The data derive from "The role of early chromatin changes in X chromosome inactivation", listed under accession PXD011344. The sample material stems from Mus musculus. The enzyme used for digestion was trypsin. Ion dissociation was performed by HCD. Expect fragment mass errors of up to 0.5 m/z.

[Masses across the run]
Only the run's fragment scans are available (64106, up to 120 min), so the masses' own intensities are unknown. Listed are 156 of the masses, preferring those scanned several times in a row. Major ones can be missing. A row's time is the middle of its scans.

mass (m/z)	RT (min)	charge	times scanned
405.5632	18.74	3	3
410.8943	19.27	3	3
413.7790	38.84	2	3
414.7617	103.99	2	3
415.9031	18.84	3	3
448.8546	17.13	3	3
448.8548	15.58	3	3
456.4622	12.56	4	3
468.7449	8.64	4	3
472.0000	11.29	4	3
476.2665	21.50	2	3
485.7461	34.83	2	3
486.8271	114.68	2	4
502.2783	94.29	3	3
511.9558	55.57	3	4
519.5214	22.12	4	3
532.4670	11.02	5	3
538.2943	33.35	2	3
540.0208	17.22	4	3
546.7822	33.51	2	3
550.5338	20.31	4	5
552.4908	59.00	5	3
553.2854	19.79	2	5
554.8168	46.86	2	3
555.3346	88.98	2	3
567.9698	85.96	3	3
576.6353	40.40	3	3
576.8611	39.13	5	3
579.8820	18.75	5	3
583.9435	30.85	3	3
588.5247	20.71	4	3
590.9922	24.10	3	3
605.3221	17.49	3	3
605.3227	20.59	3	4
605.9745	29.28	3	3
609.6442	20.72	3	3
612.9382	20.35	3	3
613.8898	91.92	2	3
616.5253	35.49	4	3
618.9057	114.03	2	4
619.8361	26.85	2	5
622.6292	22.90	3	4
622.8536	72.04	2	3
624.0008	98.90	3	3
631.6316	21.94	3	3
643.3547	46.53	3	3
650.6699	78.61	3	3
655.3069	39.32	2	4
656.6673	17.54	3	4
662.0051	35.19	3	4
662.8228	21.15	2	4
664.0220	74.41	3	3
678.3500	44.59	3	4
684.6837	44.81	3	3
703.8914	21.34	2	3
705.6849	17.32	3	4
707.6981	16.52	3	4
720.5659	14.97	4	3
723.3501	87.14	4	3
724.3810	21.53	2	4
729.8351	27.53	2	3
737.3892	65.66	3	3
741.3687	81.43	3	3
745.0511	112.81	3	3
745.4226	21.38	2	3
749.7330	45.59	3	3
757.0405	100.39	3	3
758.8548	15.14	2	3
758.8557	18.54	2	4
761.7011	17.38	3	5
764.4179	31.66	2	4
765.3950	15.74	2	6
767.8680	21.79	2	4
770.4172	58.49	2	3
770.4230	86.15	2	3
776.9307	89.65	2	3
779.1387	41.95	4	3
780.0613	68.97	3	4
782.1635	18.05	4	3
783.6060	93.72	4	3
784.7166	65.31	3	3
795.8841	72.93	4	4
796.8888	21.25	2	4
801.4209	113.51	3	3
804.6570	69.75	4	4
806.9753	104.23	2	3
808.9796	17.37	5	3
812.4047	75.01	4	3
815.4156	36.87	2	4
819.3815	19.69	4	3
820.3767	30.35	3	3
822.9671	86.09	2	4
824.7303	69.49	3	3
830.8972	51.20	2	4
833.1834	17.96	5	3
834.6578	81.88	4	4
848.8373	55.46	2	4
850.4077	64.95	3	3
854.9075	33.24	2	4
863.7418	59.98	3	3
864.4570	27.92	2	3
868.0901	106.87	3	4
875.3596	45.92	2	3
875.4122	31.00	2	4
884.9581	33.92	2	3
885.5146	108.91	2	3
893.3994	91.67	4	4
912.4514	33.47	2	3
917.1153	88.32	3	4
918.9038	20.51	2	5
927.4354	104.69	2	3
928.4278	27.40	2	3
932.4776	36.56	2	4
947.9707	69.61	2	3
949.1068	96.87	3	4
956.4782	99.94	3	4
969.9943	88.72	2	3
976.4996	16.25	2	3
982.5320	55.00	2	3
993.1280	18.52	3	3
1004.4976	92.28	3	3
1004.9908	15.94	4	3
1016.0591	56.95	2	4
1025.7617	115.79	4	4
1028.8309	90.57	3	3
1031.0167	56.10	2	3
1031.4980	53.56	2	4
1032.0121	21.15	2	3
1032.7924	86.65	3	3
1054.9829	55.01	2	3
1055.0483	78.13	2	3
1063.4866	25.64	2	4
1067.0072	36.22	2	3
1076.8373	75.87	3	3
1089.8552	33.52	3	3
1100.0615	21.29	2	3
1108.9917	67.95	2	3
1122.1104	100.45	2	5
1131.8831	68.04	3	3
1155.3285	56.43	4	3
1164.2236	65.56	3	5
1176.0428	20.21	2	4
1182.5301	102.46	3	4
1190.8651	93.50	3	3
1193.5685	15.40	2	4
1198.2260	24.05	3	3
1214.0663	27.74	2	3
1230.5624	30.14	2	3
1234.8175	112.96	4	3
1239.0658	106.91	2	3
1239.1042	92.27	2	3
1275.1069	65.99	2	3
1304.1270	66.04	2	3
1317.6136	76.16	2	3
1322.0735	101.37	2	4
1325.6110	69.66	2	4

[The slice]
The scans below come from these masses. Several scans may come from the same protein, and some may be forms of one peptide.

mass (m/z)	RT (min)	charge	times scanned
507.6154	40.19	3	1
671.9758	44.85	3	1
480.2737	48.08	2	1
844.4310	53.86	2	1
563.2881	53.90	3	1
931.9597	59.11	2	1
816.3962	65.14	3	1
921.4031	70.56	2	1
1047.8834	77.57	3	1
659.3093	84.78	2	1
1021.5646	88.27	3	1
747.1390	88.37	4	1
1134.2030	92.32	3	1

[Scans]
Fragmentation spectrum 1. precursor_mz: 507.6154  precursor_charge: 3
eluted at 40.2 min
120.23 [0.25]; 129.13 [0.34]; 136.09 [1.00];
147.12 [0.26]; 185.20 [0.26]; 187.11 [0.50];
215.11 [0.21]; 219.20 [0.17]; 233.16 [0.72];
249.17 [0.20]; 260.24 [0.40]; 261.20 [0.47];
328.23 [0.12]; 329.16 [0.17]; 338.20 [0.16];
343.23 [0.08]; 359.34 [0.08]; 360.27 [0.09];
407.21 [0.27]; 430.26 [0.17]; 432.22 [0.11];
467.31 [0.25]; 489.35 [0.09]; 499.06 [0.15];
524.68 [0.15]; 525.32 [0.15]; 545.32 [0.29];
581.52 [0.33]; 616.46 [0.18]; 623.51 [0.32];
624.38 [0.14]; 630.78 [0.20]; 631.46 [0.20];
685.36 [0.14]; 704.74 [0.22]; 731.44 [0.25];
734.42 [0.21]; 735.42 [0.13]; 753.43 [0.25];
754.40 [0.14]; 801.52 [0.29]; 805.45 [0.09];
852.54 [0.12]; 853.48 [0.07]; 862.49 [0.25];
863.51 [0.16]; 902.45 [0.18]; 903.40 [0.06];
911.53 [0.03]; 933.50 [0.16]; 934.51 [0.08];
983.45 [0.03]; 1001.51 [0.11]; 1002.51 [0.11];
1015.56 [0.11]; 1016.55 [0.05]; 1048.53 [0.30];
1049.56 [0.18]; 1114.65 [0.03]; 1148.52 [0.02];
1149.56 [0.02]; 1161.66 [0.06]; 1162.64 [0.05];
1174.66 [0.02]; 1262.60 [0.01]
Shortlist:
- LFVLDAGASGSKDIK (near certain)
Protein: Death-associated protein kinase 1 (Dapk1, Q80YE7)
Assigned peaks: {"120.23": "imm. F", "129.13": "y1-H2O", "147.12": "y1", "233.16": "a2", "260.24": "y2", "261.20": "b2", "360.27": "b3", "432.22": "y9(2+)", "467.31": "y10(2+)", "524.68": "y11(2+)", "581.52": "y12(2+)", "630.78": "y13(2+)", "704.74": "y14(2+)", "734.42": "y7", "735.42": "y7+i", "805.45": "y8", "862.49": "y9", "863.51": "y9+i", "933.50": "y10", "934.51": "y10+i", "1048.53": "y11", "1049.56": "y11+i", "1161.66": "y12", "1162.64": "y12+i"}

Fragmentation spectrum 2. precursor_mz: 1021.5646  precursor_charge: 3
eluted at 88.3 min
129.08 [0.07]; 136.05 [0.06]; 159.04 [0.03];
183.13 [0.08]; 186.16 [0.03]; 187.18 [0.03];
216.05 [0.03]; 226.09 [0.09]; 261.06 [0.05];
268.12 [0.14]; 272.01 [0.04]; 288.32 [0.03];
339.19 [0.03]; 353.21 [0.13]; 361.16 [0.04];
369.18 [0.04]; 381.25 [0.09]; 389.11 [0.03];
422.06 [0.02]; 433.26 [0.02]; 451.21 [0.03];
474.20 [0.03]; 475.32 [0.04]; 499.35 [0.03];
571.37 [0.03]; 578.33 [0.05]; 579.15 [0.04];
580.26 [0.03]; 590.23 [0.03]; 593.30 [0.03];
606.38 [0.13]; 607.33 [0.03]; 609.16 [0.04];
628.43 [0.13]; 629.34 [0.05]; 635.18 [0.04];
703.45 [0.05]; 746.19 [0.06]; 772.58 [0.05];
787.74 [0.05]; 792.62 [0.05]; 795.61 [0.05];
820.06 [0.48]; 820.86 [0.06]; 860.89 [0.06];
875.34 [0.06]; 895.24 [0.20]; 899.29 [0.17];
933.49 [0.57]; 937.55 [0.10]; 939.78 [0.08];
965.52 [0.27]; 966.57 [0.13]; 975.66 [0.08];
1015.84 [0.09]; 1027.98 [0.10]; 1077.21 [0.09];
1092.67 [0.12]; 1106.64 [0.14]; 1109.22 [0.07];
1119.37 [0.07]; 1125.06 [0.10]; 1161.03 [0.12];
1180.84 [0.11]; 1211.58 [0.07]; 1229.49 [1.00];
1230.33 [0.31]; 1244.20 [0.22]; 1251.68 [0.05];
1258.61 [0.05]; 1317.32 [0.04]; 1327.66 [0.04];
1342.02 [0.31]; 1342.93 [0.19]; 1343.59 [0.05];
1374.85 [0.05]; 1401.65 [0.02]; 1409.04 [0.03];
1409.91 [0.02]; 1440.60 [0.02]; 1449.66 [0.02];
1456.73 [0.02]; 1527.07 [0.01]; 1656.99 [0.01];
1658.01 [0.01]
Shortlist:
- LGPLPQPPAAQDEPVFAQLKPVLGAANPAR (very likely)
Protein: Krueppel-like factor 5 (Klf5, Q9Z0Z7)
Assigned peaks: {"268.12": "b3", "353.21": "a4", "381.25": "b4", "606.38": "b6", "607.33": "b6+i", "703.45": "b7", "820.06": "y24(3+)", "875.34": "y17(2+)", "895.24": "y26(3+)", "939.78": "y18(2+)", "965.52": "y10", "966.57": "y10+i", "1015.84": "p-H2O(3+)", "1180.84": "y23(2+)", "1229.49": "y24(2+)", "1342.02": "y26(2+)"}

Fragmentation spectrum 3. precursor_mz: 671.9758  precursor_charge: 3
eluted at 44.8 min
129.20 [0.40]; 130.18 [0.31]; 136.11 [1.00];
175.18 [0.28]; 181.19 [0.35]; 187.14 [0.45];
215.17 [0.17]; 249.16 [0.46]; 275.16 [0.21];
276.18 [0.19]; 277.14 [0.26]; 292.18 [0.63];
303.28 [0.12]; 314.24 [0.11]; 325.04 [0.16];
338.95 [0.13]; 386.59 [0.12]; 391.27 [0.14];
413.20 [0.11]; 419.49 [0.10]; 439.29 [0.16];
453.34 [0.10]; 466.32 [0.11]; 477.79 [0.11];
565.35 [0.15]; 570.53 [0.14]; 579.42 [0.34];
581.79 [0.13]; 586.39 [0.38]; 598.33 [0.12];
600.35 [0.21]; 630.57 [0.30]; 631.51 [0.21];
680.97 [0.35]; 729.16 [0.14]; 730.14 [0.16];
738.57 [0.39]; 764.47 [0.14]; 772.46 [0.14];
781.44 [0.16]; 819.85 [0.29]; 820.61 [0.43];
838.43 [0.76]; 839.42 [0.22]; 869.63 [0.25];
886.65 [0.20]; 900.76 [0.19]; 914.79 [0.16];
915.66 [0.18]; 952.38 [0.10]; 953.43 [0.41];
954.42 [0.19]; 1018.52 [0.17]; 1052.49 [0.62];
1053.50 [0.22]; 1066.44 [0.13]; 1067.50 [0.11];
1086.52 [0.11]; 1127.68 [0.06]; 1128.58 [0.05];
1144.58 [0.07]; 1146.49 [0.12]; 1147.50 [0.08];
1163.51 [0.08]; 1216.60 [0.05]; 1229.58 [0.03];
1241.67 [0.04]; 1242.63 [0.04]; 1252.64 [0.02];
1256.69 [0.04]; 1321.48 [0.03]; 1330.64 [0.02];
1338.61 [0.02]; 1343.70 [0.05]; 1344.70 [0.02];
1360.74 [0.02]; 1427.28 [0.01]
Shortlist:
- EFVYDTIQSHQYQCPR (near certain)
Protein: TNF receptor-associated factor 4 (Traf4, Q61382)
Assigned peaks: {"136.11": "imm. Y", "175.18": "y1", "249.16": "a2", "277.14": "b2", "466.32": "y7(2+)", "630.57": "y10(2+)", "680.97": "y11(2+)", "738.57": "y12(2+)", "819.85": "y13(2+)", "820.61": "b13(2+)", "869.63": "y14(2+)", "1018.52": "y8", "1146.49": "y9", "1147.50": "y9+i", "1241.67": "y10-H2O", "1242.63": "y10-H2O+i", "1330.64": "b11-H2O", "1343.70": "y11-NH3", "1344.70": "y11-NH3+i", "1360.74": "y11"}

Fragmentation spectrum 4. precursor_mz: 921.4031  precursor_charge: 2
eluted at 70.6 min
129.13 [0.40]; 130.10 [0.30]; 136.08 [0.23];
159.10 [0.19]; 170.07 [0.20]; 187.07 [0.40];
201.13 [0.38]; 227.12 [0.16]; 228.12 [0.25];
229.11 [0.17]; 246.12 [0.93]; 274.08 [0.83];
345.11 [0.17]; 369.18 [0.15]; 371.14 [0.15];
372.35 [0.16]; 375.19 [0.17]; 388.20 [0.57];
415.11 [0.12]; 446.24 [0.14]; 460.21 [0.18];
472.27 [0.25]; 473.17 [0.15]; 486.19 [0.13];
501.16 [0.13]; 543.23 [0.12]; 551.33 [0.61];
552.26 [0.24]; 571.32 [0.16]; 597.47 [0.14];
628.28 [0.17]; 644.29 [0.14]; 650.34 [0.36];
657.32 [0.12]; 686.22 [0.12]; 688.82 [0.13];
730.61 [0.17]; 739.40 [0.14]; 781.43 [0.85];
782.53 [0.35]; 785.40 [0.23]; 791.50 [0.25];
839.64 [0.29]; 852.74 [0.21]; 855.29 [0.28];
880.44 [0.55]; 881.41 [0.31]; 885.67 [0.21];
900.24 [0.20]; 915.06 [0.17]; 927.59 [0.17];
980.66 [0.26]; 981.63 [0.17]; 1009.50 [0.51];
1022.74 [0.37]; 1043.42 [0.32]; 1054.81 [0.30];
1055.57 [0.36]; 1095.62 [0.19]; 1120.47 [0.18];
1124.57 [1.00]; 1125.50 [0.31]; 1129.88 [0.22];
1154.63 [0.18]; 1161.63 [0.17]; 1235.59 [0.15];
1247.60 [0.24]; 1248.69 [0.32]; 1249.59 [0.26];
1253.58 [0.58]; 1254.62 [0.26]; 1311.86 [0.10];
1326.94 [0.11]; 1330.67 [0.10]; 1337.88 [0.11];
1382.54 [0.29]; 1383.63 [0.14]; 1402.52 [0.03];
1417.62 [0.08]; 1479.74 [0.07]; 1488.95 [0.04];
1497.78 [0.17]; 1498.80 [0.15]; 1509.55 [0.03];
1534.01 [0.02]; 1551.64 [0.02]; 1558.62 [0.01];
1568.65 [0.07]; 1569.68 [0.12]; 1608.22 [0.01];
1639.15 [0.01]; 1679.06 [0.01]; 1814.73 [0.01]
Shortlist:
- SWADEEDEVMVYGGVR (near certain)
Protein: Death-associated protein kinase 1 (Dapk1, Q80YE7)
Assigned peaks: {"136.08": "imm. Y", "159.10": "imm. W", "246.12": "a2", "274.08": "b2 or y2", "345.11": "b3", "371.14": "y4-NH3", "388.20": "y4", "460.21": "b4", "551.33": "y5", "552.26": "y5+i", "571.32": "b5-H2O", "650.34": "y6", "781.43": "y7", "782.53": "y7+i", "880.44": "y8", "881.41": "y8+i", "1009.50": "y9", "1043.42": "b9-H2O", "1124.57": "y10", "1125.50": "y10+i", "1235.59": "y11-H2O", "1253.58": "y11", "1254.62": "y11+i", "1382.54": "y12", "1383.63": "y12+i", "1479.74": "y13-H2O", "1497.78": "y13", "1498.80": "y13+i", "1551.64": "y14-NH3"}

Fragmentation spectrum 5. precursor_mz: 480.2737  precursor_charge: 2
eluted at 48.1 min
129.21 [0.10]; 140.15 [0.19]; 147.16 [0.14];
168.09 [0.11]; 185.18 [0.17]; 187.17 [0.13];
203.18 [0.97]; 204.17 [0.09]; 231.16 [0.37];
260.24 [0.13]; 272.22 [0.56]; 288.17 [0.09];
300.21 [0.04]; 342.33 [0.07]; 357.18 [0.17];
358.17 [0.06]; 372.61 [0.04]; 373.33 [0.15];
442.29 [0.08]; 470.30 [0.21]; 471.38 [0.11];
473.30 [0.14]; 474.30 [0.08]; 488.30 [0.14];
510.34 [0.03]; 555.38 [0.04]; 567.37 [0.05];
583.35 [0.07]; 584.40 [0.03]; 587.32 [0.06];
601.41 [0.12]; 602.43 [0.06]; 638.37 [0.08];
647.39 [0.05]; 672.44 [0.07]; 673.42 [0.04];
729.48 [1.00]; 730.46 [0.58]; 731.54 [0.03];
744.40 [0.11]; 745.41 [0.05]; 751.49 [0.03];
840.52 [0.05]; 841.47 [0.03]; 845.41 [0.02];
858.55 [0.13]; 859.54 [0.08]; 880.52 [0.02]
Shortlist:
- TEGALDLLK (near certain)
Protein: Transcription elongation factor A protein 3 (Tcea3, P23881)
Assigned peaks: {"129.21": "y1-H2O", "147.16": "y1", "203.18": "a2", "231.16": "b2", "260.24": "y2", "288.17": "b3", "373.33": "y3", "470.30": "y4-H2O", "488.30": "y4", "583.35": "y5-H2O", "587.32": "b6", "601.41": "y5", "602.43": "y5+i", "729.48": "y7", "730.46": "y7+i", "840.52": "y8-H2O", "858.55": "y8", "859.54": "y8+i"}

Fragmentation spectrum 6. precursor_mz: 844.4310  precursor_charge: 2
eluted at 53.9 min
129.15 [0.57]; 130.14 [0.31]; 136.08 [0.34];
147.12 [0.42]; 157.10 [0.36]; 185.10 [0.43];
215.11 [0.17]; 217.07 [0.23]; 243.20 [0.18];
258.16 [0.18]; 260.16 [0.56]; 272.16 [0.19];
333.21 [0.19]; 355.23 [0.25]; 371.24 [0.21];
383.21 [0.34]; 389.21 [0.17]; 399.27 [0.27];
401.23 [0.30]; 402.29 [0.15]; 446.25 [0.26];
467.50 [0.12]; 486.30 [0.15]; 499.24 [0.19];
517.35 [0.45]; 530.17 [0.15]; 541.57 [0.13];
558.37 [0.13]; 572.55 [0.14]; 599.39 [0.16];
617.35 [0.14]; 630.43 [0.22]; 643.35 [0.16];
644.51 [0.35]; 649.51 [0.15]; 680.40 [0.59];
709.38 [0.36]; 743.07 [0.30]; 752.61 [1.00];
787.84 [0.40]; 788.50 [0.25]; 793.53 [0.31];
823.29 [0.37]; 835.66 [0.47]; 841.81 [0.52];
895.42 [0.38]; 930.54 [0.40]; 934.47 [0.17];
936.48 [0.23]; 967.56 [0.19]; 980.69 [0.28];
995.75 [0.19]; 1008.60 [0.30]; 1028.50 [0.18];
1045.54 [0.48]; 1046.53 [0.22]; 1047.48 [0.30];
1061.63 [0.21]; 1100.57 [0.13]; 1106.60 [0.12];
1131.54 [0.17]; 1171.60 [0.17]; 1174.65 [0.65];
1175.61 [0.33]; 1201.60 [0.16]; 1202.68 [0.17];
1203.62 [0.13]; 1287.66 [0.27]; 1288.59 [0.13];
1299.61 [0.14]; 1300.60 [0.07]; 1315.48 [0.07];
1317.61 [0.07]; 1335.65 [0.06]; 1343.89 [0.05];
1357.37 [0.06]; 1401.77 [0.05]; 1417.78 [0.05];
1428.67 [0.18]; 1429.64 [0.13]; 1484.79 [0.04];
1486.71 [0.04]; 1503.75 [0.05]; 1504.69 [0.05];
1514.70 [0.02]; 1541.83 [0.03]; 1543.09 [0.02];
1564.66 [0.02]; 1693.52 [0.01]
Shortlist:
- LASEIEDHIYQELK (near certain)
Protein: Transcription elongation factor A protein 3 (Tcea3, P23881)
Assigned peaks: {"129.15": "y1-H2O", "136.08": "imm. Y", "147.12": "y1", "157.10": "a2", "185.10": "b2", "243.20": "y2-NH3", "260.16": "y2", "272.16": "b3", "371.24": "y3-H2O", "383.21": "b4-H2O", "389.21": "y3", "401.23": "b4", "486.30": "a5", "499.24": "y4-H2O", "517.35": "y4", "643.35": "b6", "644.51": "y10(2+)", "680.40": "y5", "752.61": "y12(2+)", "787.84": "y13(2+)", "793.53": "y6", "835.66": "p-H2O(2+)", "895.42": "b8", "930.54": "y7", "1008.60": "b9", "1028.50": "y8-NH3", "1045.54": "y8", "1046.53": "y8+i", "1171.60": "b10", "1174.65": "y9", "1175.61": "y9+i", "1287.66": "y10", "1288.59": "y10+i", "1299.61": "b11", "1300.60": "b11+i", "1428.67": "b12", "1429.64": "b12+i", "1486.71": "y12-NH3", "1503.75": "y12", "1504.69": "y12+i", "1541.83": "b13"}

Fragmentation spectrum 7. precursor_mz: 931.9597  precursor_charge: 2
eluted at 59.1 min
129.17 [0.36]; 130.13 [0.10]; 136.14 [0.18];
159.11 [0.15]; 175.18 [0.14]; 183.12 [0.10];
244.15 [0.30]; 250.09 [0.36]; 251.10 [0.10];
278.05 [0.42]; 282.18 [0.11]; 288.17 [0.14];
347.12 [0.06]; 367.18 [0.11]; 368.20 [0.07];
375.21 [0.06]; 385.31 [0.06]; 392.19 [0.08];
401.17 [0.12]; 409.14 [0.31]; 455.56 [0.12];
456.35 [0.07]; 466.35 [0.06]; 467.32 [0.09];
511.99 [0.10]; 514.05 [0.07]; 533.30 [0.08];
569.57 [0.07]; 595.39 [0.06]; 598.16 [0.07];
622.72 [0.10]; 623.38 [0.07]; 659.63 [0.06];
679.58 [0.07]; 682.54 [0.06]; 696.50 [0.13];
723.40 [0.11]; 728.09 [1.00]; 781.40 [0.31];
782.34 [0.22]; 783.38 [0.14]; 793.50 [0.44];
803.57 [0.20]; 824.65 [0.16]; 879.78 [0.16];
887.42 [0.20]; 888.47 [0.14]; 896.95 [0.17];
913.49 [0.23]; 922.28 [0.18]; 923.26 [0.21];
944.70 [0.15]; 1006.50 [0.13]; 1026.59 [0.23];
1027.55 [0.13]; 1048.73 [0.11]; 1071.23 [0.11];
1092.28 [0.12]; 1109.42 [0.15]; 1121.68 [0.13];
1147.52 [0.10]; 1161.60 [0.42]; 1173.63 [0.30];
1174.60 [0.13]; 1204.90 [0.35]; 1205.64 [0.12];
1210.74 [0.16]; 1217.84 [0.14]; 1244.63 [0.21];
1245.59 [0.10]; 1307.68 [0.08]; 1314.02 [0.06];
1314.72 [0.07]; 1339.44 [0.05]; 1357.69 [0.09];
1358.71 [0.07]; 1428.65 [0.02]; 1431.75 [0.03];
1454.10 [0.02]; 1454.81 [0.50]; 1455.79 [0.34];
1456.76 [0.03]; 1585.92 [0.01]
Shortlist:
- NYMPLAFSDKYSLGTR (near certain)
Protein: Isoform 2 of Dynactin subunit 4 (Dctn4, Q8CBY8-2)
Assigned peaks: {"136.14": "imm. Y", "175.18": "y1", "250.09": "a2", "278.05": "b2", "392.19": "b3-NH3", "409.14": "b3", "514.05": "y9(2+)", "533.30": "y5", "679.58": "y12(2+)", "696.50": "y6", "728.09": "y13(2+)", "793.50": "y14(2+)", "824.65": "y7", "923.26": "p-H2O(2+)", "1026.59": "y9", "1027.55": "y9+i", "1173.63": "y10", "1174.60": "y10+i", "1244.63": "y11", "1245.59": "y11+i", "1357.69": "y12", "1358.71": "y12+i", "1454.81": "y13", "1455.79": "y13+i", "1585.92": "y14"}

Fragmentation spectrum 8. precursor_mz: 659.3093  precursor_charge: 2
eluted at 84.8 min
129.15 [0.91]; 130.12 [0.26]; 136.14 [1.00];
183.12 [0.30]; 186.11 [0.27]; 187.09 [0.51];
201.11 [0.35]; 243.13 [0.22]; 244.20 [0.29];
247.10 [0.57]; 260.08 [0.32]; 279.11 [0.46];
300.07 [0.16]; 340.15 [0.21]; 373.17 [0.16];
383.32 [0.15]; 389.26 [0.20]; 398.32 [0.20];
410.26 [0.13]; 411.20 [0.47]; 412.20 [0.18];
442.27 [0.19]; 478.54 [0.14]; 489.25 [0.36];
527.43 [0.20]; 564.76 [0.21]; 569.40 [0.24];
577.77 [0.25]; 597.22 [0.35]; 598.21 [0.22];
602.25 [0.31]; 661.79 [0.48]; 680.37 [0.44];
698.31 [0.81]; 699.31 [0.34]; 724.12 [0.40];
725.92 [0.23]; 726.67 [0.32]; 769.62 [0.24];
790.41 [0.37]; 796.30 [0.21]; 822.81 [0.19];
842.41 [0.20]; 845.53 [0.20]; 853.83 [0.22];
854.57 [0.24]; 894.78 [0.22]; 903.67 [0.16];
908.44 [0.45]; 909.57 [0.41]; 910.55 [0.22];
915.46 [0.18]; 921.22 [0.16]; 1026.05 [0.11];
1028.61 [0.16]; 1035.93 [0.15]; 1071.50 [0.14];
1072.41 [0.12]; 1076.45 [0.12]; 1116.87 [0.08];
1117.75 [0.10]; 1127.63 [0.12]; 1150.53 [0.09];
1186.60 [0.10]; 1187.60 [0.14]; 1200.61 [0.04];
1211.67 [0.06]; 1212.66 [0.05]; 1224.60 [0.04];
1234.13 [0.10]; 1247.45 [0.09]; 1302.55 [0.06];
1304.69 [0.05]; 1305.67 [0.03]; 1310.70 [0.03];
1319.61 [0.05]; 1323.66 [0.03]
Shortlist:
- DSHAWTPLYDL (near certain)
Protein: Death-associated protein kinase 1 (Dapk1, Q80YE7)
Assigned peaks: {"136.14": "imm. Y", "247.10": "y2", "340.15": "b3", "398.32": "b7(2+)", "410.26": "y3", "411.20": "b4", "412.20": "b4+i", "597.22": "b5", "680.37": "b6-H2O", "698.31": "b6", "699.31": "b6+i", "908.44": "b8", "1071.50": "b9", "1072.41": "b9+i", "1186.60": "b10"}

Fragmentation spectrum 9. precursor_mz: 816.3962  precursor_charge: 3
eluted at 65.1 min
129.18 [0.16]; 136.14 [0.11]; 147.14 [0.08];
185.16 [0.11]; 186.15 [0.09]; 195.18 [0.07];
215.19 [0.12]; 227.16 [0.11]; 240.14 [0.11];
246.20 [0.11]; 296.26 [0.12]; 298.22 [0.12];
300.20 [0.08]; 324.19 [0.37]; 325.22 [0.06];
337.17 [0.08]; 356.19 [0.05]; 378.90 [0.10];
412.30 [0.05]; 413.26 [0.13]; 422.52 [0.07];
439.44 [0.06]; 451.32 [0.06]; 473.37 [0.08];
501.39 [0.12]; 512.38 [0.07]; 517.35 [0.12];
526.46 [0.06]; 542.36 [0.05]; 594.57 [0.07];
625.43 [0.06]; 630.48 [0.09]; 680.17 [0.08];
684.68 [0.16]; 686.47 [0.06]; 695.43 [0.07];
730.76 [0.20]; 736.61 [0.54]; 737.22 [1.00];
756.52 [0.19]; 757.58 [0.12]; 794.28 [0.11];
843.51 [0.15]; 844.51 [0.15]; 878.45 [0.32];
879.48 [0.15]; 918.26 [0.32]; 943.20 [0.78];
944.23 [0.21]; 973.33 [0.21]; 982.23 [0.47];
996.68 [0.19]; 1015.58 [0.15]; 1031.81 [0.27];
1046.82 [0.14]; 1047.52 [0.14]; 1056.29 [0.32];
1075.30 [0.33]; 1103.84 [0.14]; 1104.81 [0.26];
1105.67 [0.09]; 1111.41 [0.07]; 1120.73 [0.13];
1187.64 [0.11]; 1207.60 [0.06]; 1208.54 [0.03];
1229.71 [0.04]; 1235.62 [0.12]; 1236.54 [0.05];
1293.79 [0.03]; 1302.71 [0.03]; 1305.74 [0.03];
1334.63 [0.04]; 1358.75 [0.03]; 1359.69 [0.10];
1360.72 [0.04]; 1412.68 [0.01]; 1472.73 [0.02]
Shortlist:
- [-17.0265]-QQPPEPEWIGDGEGTSPADKVVK (near certain)
Protein: ATP-binding cassette sub-family F member 1 (Abcf1, Q6P542)
Assigned peaks: {"129.18": "y1-H2O", "147.14": "y1", "240.14": "b2", "246.20": "y2", "337.17": "b3", "378.90": "y7(2+)", "422.52": "y8(2+)", "473.37": "y4", "501.39": "y10(2+)", "594.57": "y12(2+)", "680.17": "y14(2+)", "737.22": "y15(2+)", "756.52": "y7", "843.51": "y8", "943.20": "y18(2+)", "1056.29": "y20(2+)", "1104.81": "y21(2+)", "1187.64": "y12", "1302.71": "y13", "1359.69": "y14", "1360.72": "y14+i", "1472.73": "y15"}

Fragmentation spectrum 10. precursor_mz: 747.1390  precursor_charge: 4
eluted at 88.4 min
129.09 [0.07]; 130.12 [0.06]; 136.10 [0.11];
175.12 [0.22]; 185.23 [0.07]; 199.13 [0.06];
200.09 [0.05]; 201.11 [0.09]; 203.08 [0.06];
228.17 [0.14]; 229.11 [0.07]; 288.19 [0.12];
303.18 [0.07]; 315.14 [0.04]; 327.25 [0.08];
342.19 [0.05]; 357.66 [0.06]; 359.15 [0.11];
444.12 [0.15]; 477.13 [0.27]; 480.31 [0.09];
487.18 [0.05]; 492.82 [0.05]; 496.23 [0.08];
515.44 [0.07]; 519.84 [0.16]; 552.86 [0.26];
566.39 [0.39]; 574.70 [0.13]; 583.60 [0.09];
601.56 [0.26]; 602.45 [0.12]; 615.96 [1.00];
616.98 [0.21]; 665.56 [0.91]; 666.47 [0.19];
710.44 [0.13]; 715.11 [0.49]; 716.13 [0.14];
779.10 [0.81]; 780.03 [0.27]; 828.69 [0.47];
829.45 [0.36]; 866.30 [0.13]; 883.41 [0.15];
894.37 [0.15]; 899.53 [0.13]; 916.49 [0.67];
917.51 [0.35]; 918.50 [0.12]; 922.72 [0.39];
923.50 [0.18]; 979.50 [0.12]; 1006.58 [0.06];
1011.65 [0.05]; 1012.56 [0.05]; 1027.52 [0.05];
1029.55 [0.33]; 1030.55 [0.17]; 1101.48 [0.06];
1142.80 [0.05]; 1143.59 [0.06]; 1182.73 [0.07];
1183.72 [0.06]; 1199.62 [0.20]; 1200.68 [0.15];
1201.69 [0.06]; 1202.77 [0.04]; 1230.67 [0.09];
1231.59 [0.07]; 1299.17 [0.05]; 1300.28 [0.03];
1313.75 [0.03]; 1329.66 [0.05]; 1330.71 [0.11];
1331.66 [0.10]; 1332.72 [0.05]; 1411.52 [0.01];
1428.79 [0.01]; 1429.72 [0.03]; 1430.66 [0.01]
Shortlist:
- HVDAHATLNDGVVVQVMGLLSNNNQALR (near certain)
Protein: Ras GTPase-activating protein-binding protein 1 (G3bp1, P97855)
Assigned peaks: {"175.12": "y1", "288.19": "y2", "342.19": "y3-NH3", "359.15": "y3", "477.13": "b14(3+)", "480.31": "b9(2+)", "487.18": "y4", "515.44": "y9(2+)", "519.84": "b15(3+)", "552.86": "b16(3+)", "566.39": "b11(2+)", "615.96": "b12(2+)", "665.56": "b13(2+)", "715.11": "b14(2+)", "779.10": "b15(2+)", "828.69": "b16(2+)", "894.37": "b17(2+) or b26-H2O(3+)", "899.53": "y8-NH3", "916.49": "y8", "917.51": "y8+i", "922.72": "b18(2+)", "979.50": "b19(2+)", "1029.55": "y9", "1030.55": "y9+i", "1199.62": "y11", "1200.68": "y11+i", "1230.67": "b12", "1231.59": "b12+i", "1313.75": "y12-NH3", "1329.66": "b13", "1330.71": "y12", "1331.66": "y12+i", "1428.79": "b14", "1429.72": "y13", "1430.66": "y13+i"}

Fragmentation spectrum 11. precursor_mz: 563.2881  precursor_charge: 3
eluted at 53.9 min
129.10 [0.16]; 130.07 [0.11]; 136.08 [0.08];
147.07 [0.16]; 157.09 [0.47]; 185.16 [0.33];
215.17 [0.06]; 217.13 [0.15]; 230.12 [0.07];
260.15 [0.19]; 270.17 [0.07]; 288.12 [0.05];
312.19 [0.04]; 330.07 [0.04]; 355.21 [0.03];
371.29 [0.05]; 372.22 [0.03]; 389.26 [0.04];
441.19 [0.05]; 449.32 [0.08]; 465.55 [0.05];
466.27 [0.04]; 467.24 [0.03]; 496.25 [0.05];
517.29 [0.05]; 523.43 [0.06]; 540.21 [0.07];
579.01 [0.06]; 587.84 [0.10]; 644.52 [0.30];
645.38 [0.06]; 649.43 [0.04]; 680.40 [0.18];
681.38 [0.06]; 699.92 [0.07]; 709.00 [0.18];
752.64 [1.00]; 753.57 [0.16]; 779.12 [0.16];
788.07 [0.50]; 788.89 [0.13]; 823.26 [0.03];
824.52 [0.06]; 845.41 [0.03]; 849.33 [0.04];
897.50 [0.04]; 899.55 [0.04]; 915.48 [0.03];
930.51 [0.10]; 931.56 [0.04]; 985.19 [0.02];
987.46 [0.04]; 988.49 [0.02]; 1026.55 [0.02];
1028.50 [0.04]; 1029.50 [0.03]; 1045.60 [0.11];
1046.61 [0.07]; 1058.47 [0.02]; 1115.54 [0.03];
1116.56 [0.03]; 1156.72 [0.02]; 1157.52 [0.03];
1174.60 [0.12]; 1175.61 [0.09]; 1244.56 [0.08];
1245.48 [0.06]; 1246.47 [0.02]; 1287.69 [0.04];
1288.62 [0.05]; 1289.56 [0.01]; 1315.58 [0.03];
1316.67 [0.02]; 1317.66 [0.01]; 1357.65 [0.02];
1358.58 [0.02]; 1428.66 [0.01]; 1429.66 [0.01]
The same neutral mass as scan 6, at another charge and at about the same time. The peaks in common include that scan's y5, y7, y8, y9, y10, y10(2+), y12(2+) and y13(2+).
Shortlist:
- LASEIEDHIYQELK (near certain)
Protein: Transcription elongation factor A protein 3 (Tcea3, P23881)
Assigned peaks: {"129.10": "y1-H2O", "136.08": "imm. Y", "147.07": "y1", "157.09": "a2", "185.16": "b2", "260.15": "y2", "389.26": "y3", "517.29": "y4", "523.43": "y8(2+)", "587.84": "y9(2+)", "644.52": "y10(2+)", "680.40": "y5", "681.38": "y5+i", "699.92": "y11-H2O(2+)", "709.00": "y11(2+)", "752.64": "y12(2+)", "779.12": "y13-H2O(2+)", "788.07": "y13(2+)", "930.51": "y7", "931.56": "y7+i", "1028.50": "y8-NH3", "1029.50": "y8-NH3+i", "1045.60": "y8", "1046.61": "y8+i", "1157.52": "y9-NH3", "1174.60": "y9", "1175.61": "y9+i", "1287.69": "y10", "1428.66": "b12", "1429.66": "b12+i"}

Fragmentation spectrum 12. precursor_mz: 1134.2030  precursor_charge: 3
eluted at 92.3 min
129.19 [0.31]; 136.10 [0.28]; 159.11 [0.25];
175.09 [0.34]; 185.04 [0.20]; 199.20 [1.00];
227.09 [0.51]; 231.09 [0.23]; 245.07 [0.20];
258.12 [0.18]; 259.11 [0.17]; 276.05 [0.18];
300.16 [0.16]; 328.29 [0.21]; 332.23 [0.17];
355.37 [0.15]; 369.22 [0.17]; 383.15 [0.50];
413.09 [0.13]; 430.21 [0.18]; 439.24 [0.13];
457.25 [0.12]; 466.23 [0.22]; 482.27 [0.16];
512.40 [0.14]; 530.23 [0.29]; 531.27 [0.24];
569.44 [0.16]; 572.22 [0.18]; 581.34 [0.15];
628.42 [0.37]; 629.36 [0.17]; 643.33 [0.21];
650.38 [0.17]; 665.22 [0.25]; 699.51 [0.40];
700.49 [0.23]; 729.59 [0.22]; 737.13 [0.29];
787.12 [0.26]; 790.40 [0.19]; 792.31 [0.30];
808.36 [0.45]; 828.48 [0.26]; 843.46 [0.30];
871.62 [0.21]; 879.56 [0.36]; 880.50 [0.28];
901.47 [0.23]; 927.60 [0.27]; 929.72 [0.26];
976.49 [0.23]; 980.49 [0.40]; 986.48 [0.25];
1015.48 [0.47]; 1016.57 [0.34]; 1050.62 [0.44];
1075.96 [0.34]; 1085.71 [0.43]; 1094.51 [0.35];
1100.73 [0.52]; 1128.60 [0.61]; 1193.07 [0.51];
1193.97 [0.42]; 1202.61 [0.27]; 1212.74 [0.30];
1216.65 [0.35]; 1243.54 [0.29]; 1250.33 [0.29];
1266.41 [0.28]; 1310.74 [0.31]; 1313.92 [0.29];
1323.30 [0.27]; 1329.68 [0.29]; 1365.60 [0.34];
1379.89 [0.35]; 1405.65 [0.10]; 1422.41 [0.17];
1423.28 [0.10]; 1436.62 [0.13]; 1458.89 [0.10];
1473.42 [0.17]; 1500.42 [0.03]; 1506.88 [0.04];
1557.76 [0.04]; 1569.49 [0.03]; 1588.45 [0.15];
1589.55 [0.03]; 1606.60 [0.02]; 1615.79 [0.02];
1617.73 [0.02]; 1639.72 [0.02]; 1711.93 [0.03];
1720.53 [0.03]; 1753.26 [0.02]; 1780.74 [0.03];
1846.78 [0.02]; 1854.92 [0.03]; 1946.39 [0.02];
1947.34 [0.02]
Shortlist:
- LITETNCQLWVVEEQGVSQIDGDFDDYKR (near certain)
Protein: ATP-binding cassette sub-family F member 1 (Abcf1, Q6P542)
Assigned peaks: {"136.10": "imm. Y", "159.11": "imm. W", "175.09": "y1", "199.20": "a2", "227.09": "b2", "300.16": "a3", "328.29": "b3", "439.24": "b4-H2O", "457.25": "b4", "466.23": "y3", "530.23": "a5", "581.34": "y4", "808.36": "y14(2+)", "843.46": "y6", "927.60": "y16-H2O(2+)", "1015.48": "y8", "1050.62": "y18(2+)", "1128.60": "p-H2O(3+)", "1193.07": "y20(2+)", "1202.61": "b10", "1243.54": "y10", "1313.92": "y22(2+)", "1365.60": "y23(2+)", "1422.41": "y24(2+)", "1557.76": "y13", "1854.92": "y16-NH3"}

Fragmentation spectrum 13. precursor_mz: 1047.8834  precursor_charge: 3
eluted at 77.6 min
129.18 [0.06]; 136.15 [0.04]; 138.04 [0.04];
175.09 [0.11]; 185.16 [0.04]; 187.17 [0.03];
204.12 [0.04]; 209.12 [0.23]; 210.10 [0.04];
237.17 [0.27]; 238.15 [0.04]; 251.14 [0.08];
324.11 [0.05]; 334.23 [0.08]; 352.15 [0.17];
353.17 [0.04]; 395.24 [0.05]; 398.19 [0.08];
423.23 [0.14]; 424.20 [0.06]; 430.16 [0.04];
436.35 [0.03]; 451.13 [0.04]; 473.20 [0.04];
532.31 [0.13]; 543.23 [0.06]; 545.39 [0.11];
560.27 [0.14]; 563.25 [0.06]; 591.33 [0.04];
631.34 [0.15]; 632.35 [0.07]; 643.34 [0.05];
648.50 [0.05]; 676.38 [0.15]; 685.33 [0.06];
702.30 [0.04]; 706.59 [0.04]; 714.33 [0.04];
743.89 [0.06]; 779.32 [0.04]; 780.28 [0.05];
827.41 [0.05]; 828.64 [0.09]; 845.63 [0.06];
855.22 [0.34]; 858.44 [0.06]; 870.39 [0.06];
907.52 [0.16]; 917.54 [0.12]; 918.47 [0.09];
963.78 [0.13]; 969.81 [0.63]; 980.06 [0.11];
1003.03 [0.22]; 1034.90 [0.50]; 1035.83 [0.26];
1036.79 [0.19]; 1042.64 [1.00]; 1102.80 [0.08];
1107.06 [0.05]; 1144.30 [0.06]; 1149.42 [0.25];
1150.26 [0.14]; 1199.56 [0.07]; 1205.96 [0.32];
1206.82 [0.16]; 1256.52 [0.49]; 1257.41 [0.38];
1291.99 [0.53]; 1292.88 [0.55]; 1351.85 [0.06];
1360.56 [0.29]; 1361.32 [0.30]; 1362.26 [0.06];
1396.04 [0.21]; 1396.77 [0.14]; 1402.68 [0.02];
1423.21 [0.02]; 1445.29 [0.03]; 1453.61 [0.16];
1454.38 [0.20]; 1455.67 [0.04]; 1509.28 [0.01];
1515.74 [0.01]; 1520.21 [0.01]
Against scan 10, this peptide measures about 156.10 Da heavier. The peaks in common include scan 10's b16(2+) and y1. Moved by the same mass: that scan's y4 to 643.34 (y5 here).
Shortlist:
- HVDAHATLNDGVVVQVMGLLSNNNQALRR (near certain)
Protein: Ras GTPase-activating protein-binding protein 1 (G3bp1, P97855)
Assigned peaks: {"175.09": "y1", "209.12": "a2", "237.17": "b2", "324.11": "a3", "334.23": "b3-H2O", "352.15": "b3", "353.17": "b3+i", "395.24": "a4", "423.23": "b4", "436.35": "y7(2+)", "532.31": "a5", "560.27": "b5", "631.34": "b6", "632.35": "b6+i", "643.34": "y5", "714.33": "b7-H2O", "743.89": "y13(2+)", "827.41": "b8-H2O", "828.64": "b16(2+)", "845.63": "b8", "1034.90": "y19(2+)", "1149.42": "y21(2+)", "1205.96": "y22(2+)", "1256.52": "y23(2+)", "1291.99": "y24(2+)", "1360.56": "y25(2+)", "1396.04": "y26(2+)", "1453.61": "y27(2+)"}

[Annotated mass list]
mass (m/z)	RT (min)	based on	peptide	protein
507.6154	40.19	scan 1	LFVLDAGASGSKDIK	Dapk1
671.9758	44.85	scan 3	EFVYDTIQSHQYQCPR	Traf4
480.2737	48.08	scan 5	TEGALDLLK	Tcea3
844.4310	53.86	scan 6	LASEIEDHIYQELK	Tcea3
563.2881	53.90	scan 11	LASEIEDHIYQELK	Tcea3
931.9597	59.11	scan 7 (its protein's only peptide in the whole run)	NYMPLAFSDKYSLGTR	Dctn4 (rests on one peptide)
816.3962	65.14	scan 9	[-17.0265]-QQPPEPEWIGDGEGTSPADKVVK	Abcf1
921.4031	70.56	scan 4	SWADEEDEVMVYGGVR	Dapk1
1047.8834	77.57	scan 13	HVDAHATLNDGVVVQVMGLLSNNNQALRR	G3bp1
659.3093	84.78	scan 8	DSHAWTPLYDL	Dapk1
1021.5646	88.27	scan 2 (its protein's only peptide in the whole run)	LGPLPQPPAAQDEPVFAQLKPVLGAANPAR	Klf5 (rests on one peptide)
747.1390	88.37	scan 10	HVDAHATLNDGVVVQVMGLLSNNNQALR	G3bp1
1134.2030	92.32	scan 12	LITETNCQLWVVEEQGVSQIDGDFDDYKR	Abcf1

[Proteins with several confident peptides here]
- Scans 1, 4 and 8: 3 peptides of Death-associated protein kinase 1 (Dapk1, Q80YE7). These scans cover residues 928-942, 1115-1130 and 1432-1442 of its 1442 residues.
- Scans 5, 6 and 11: 2 peptides of Transcription elongation factor A protein 3 (Tcea3, P23881). These scans cover residues 23-31 and 214-227 of its 347 residues.
- Scans 9 and 12: 2 peptides of ATP-binding cassette sub-family F member 1 (Abcf1, Q6P542). These scans cover residues 7-29 and 793-821 of its 837 residues.
- Scans 10 and 13: 2 peptides of Ras GTPase-activating protein-binding protein 1 (G3bp1, P97855). These scans cover residues 79-107 of its 465 residues.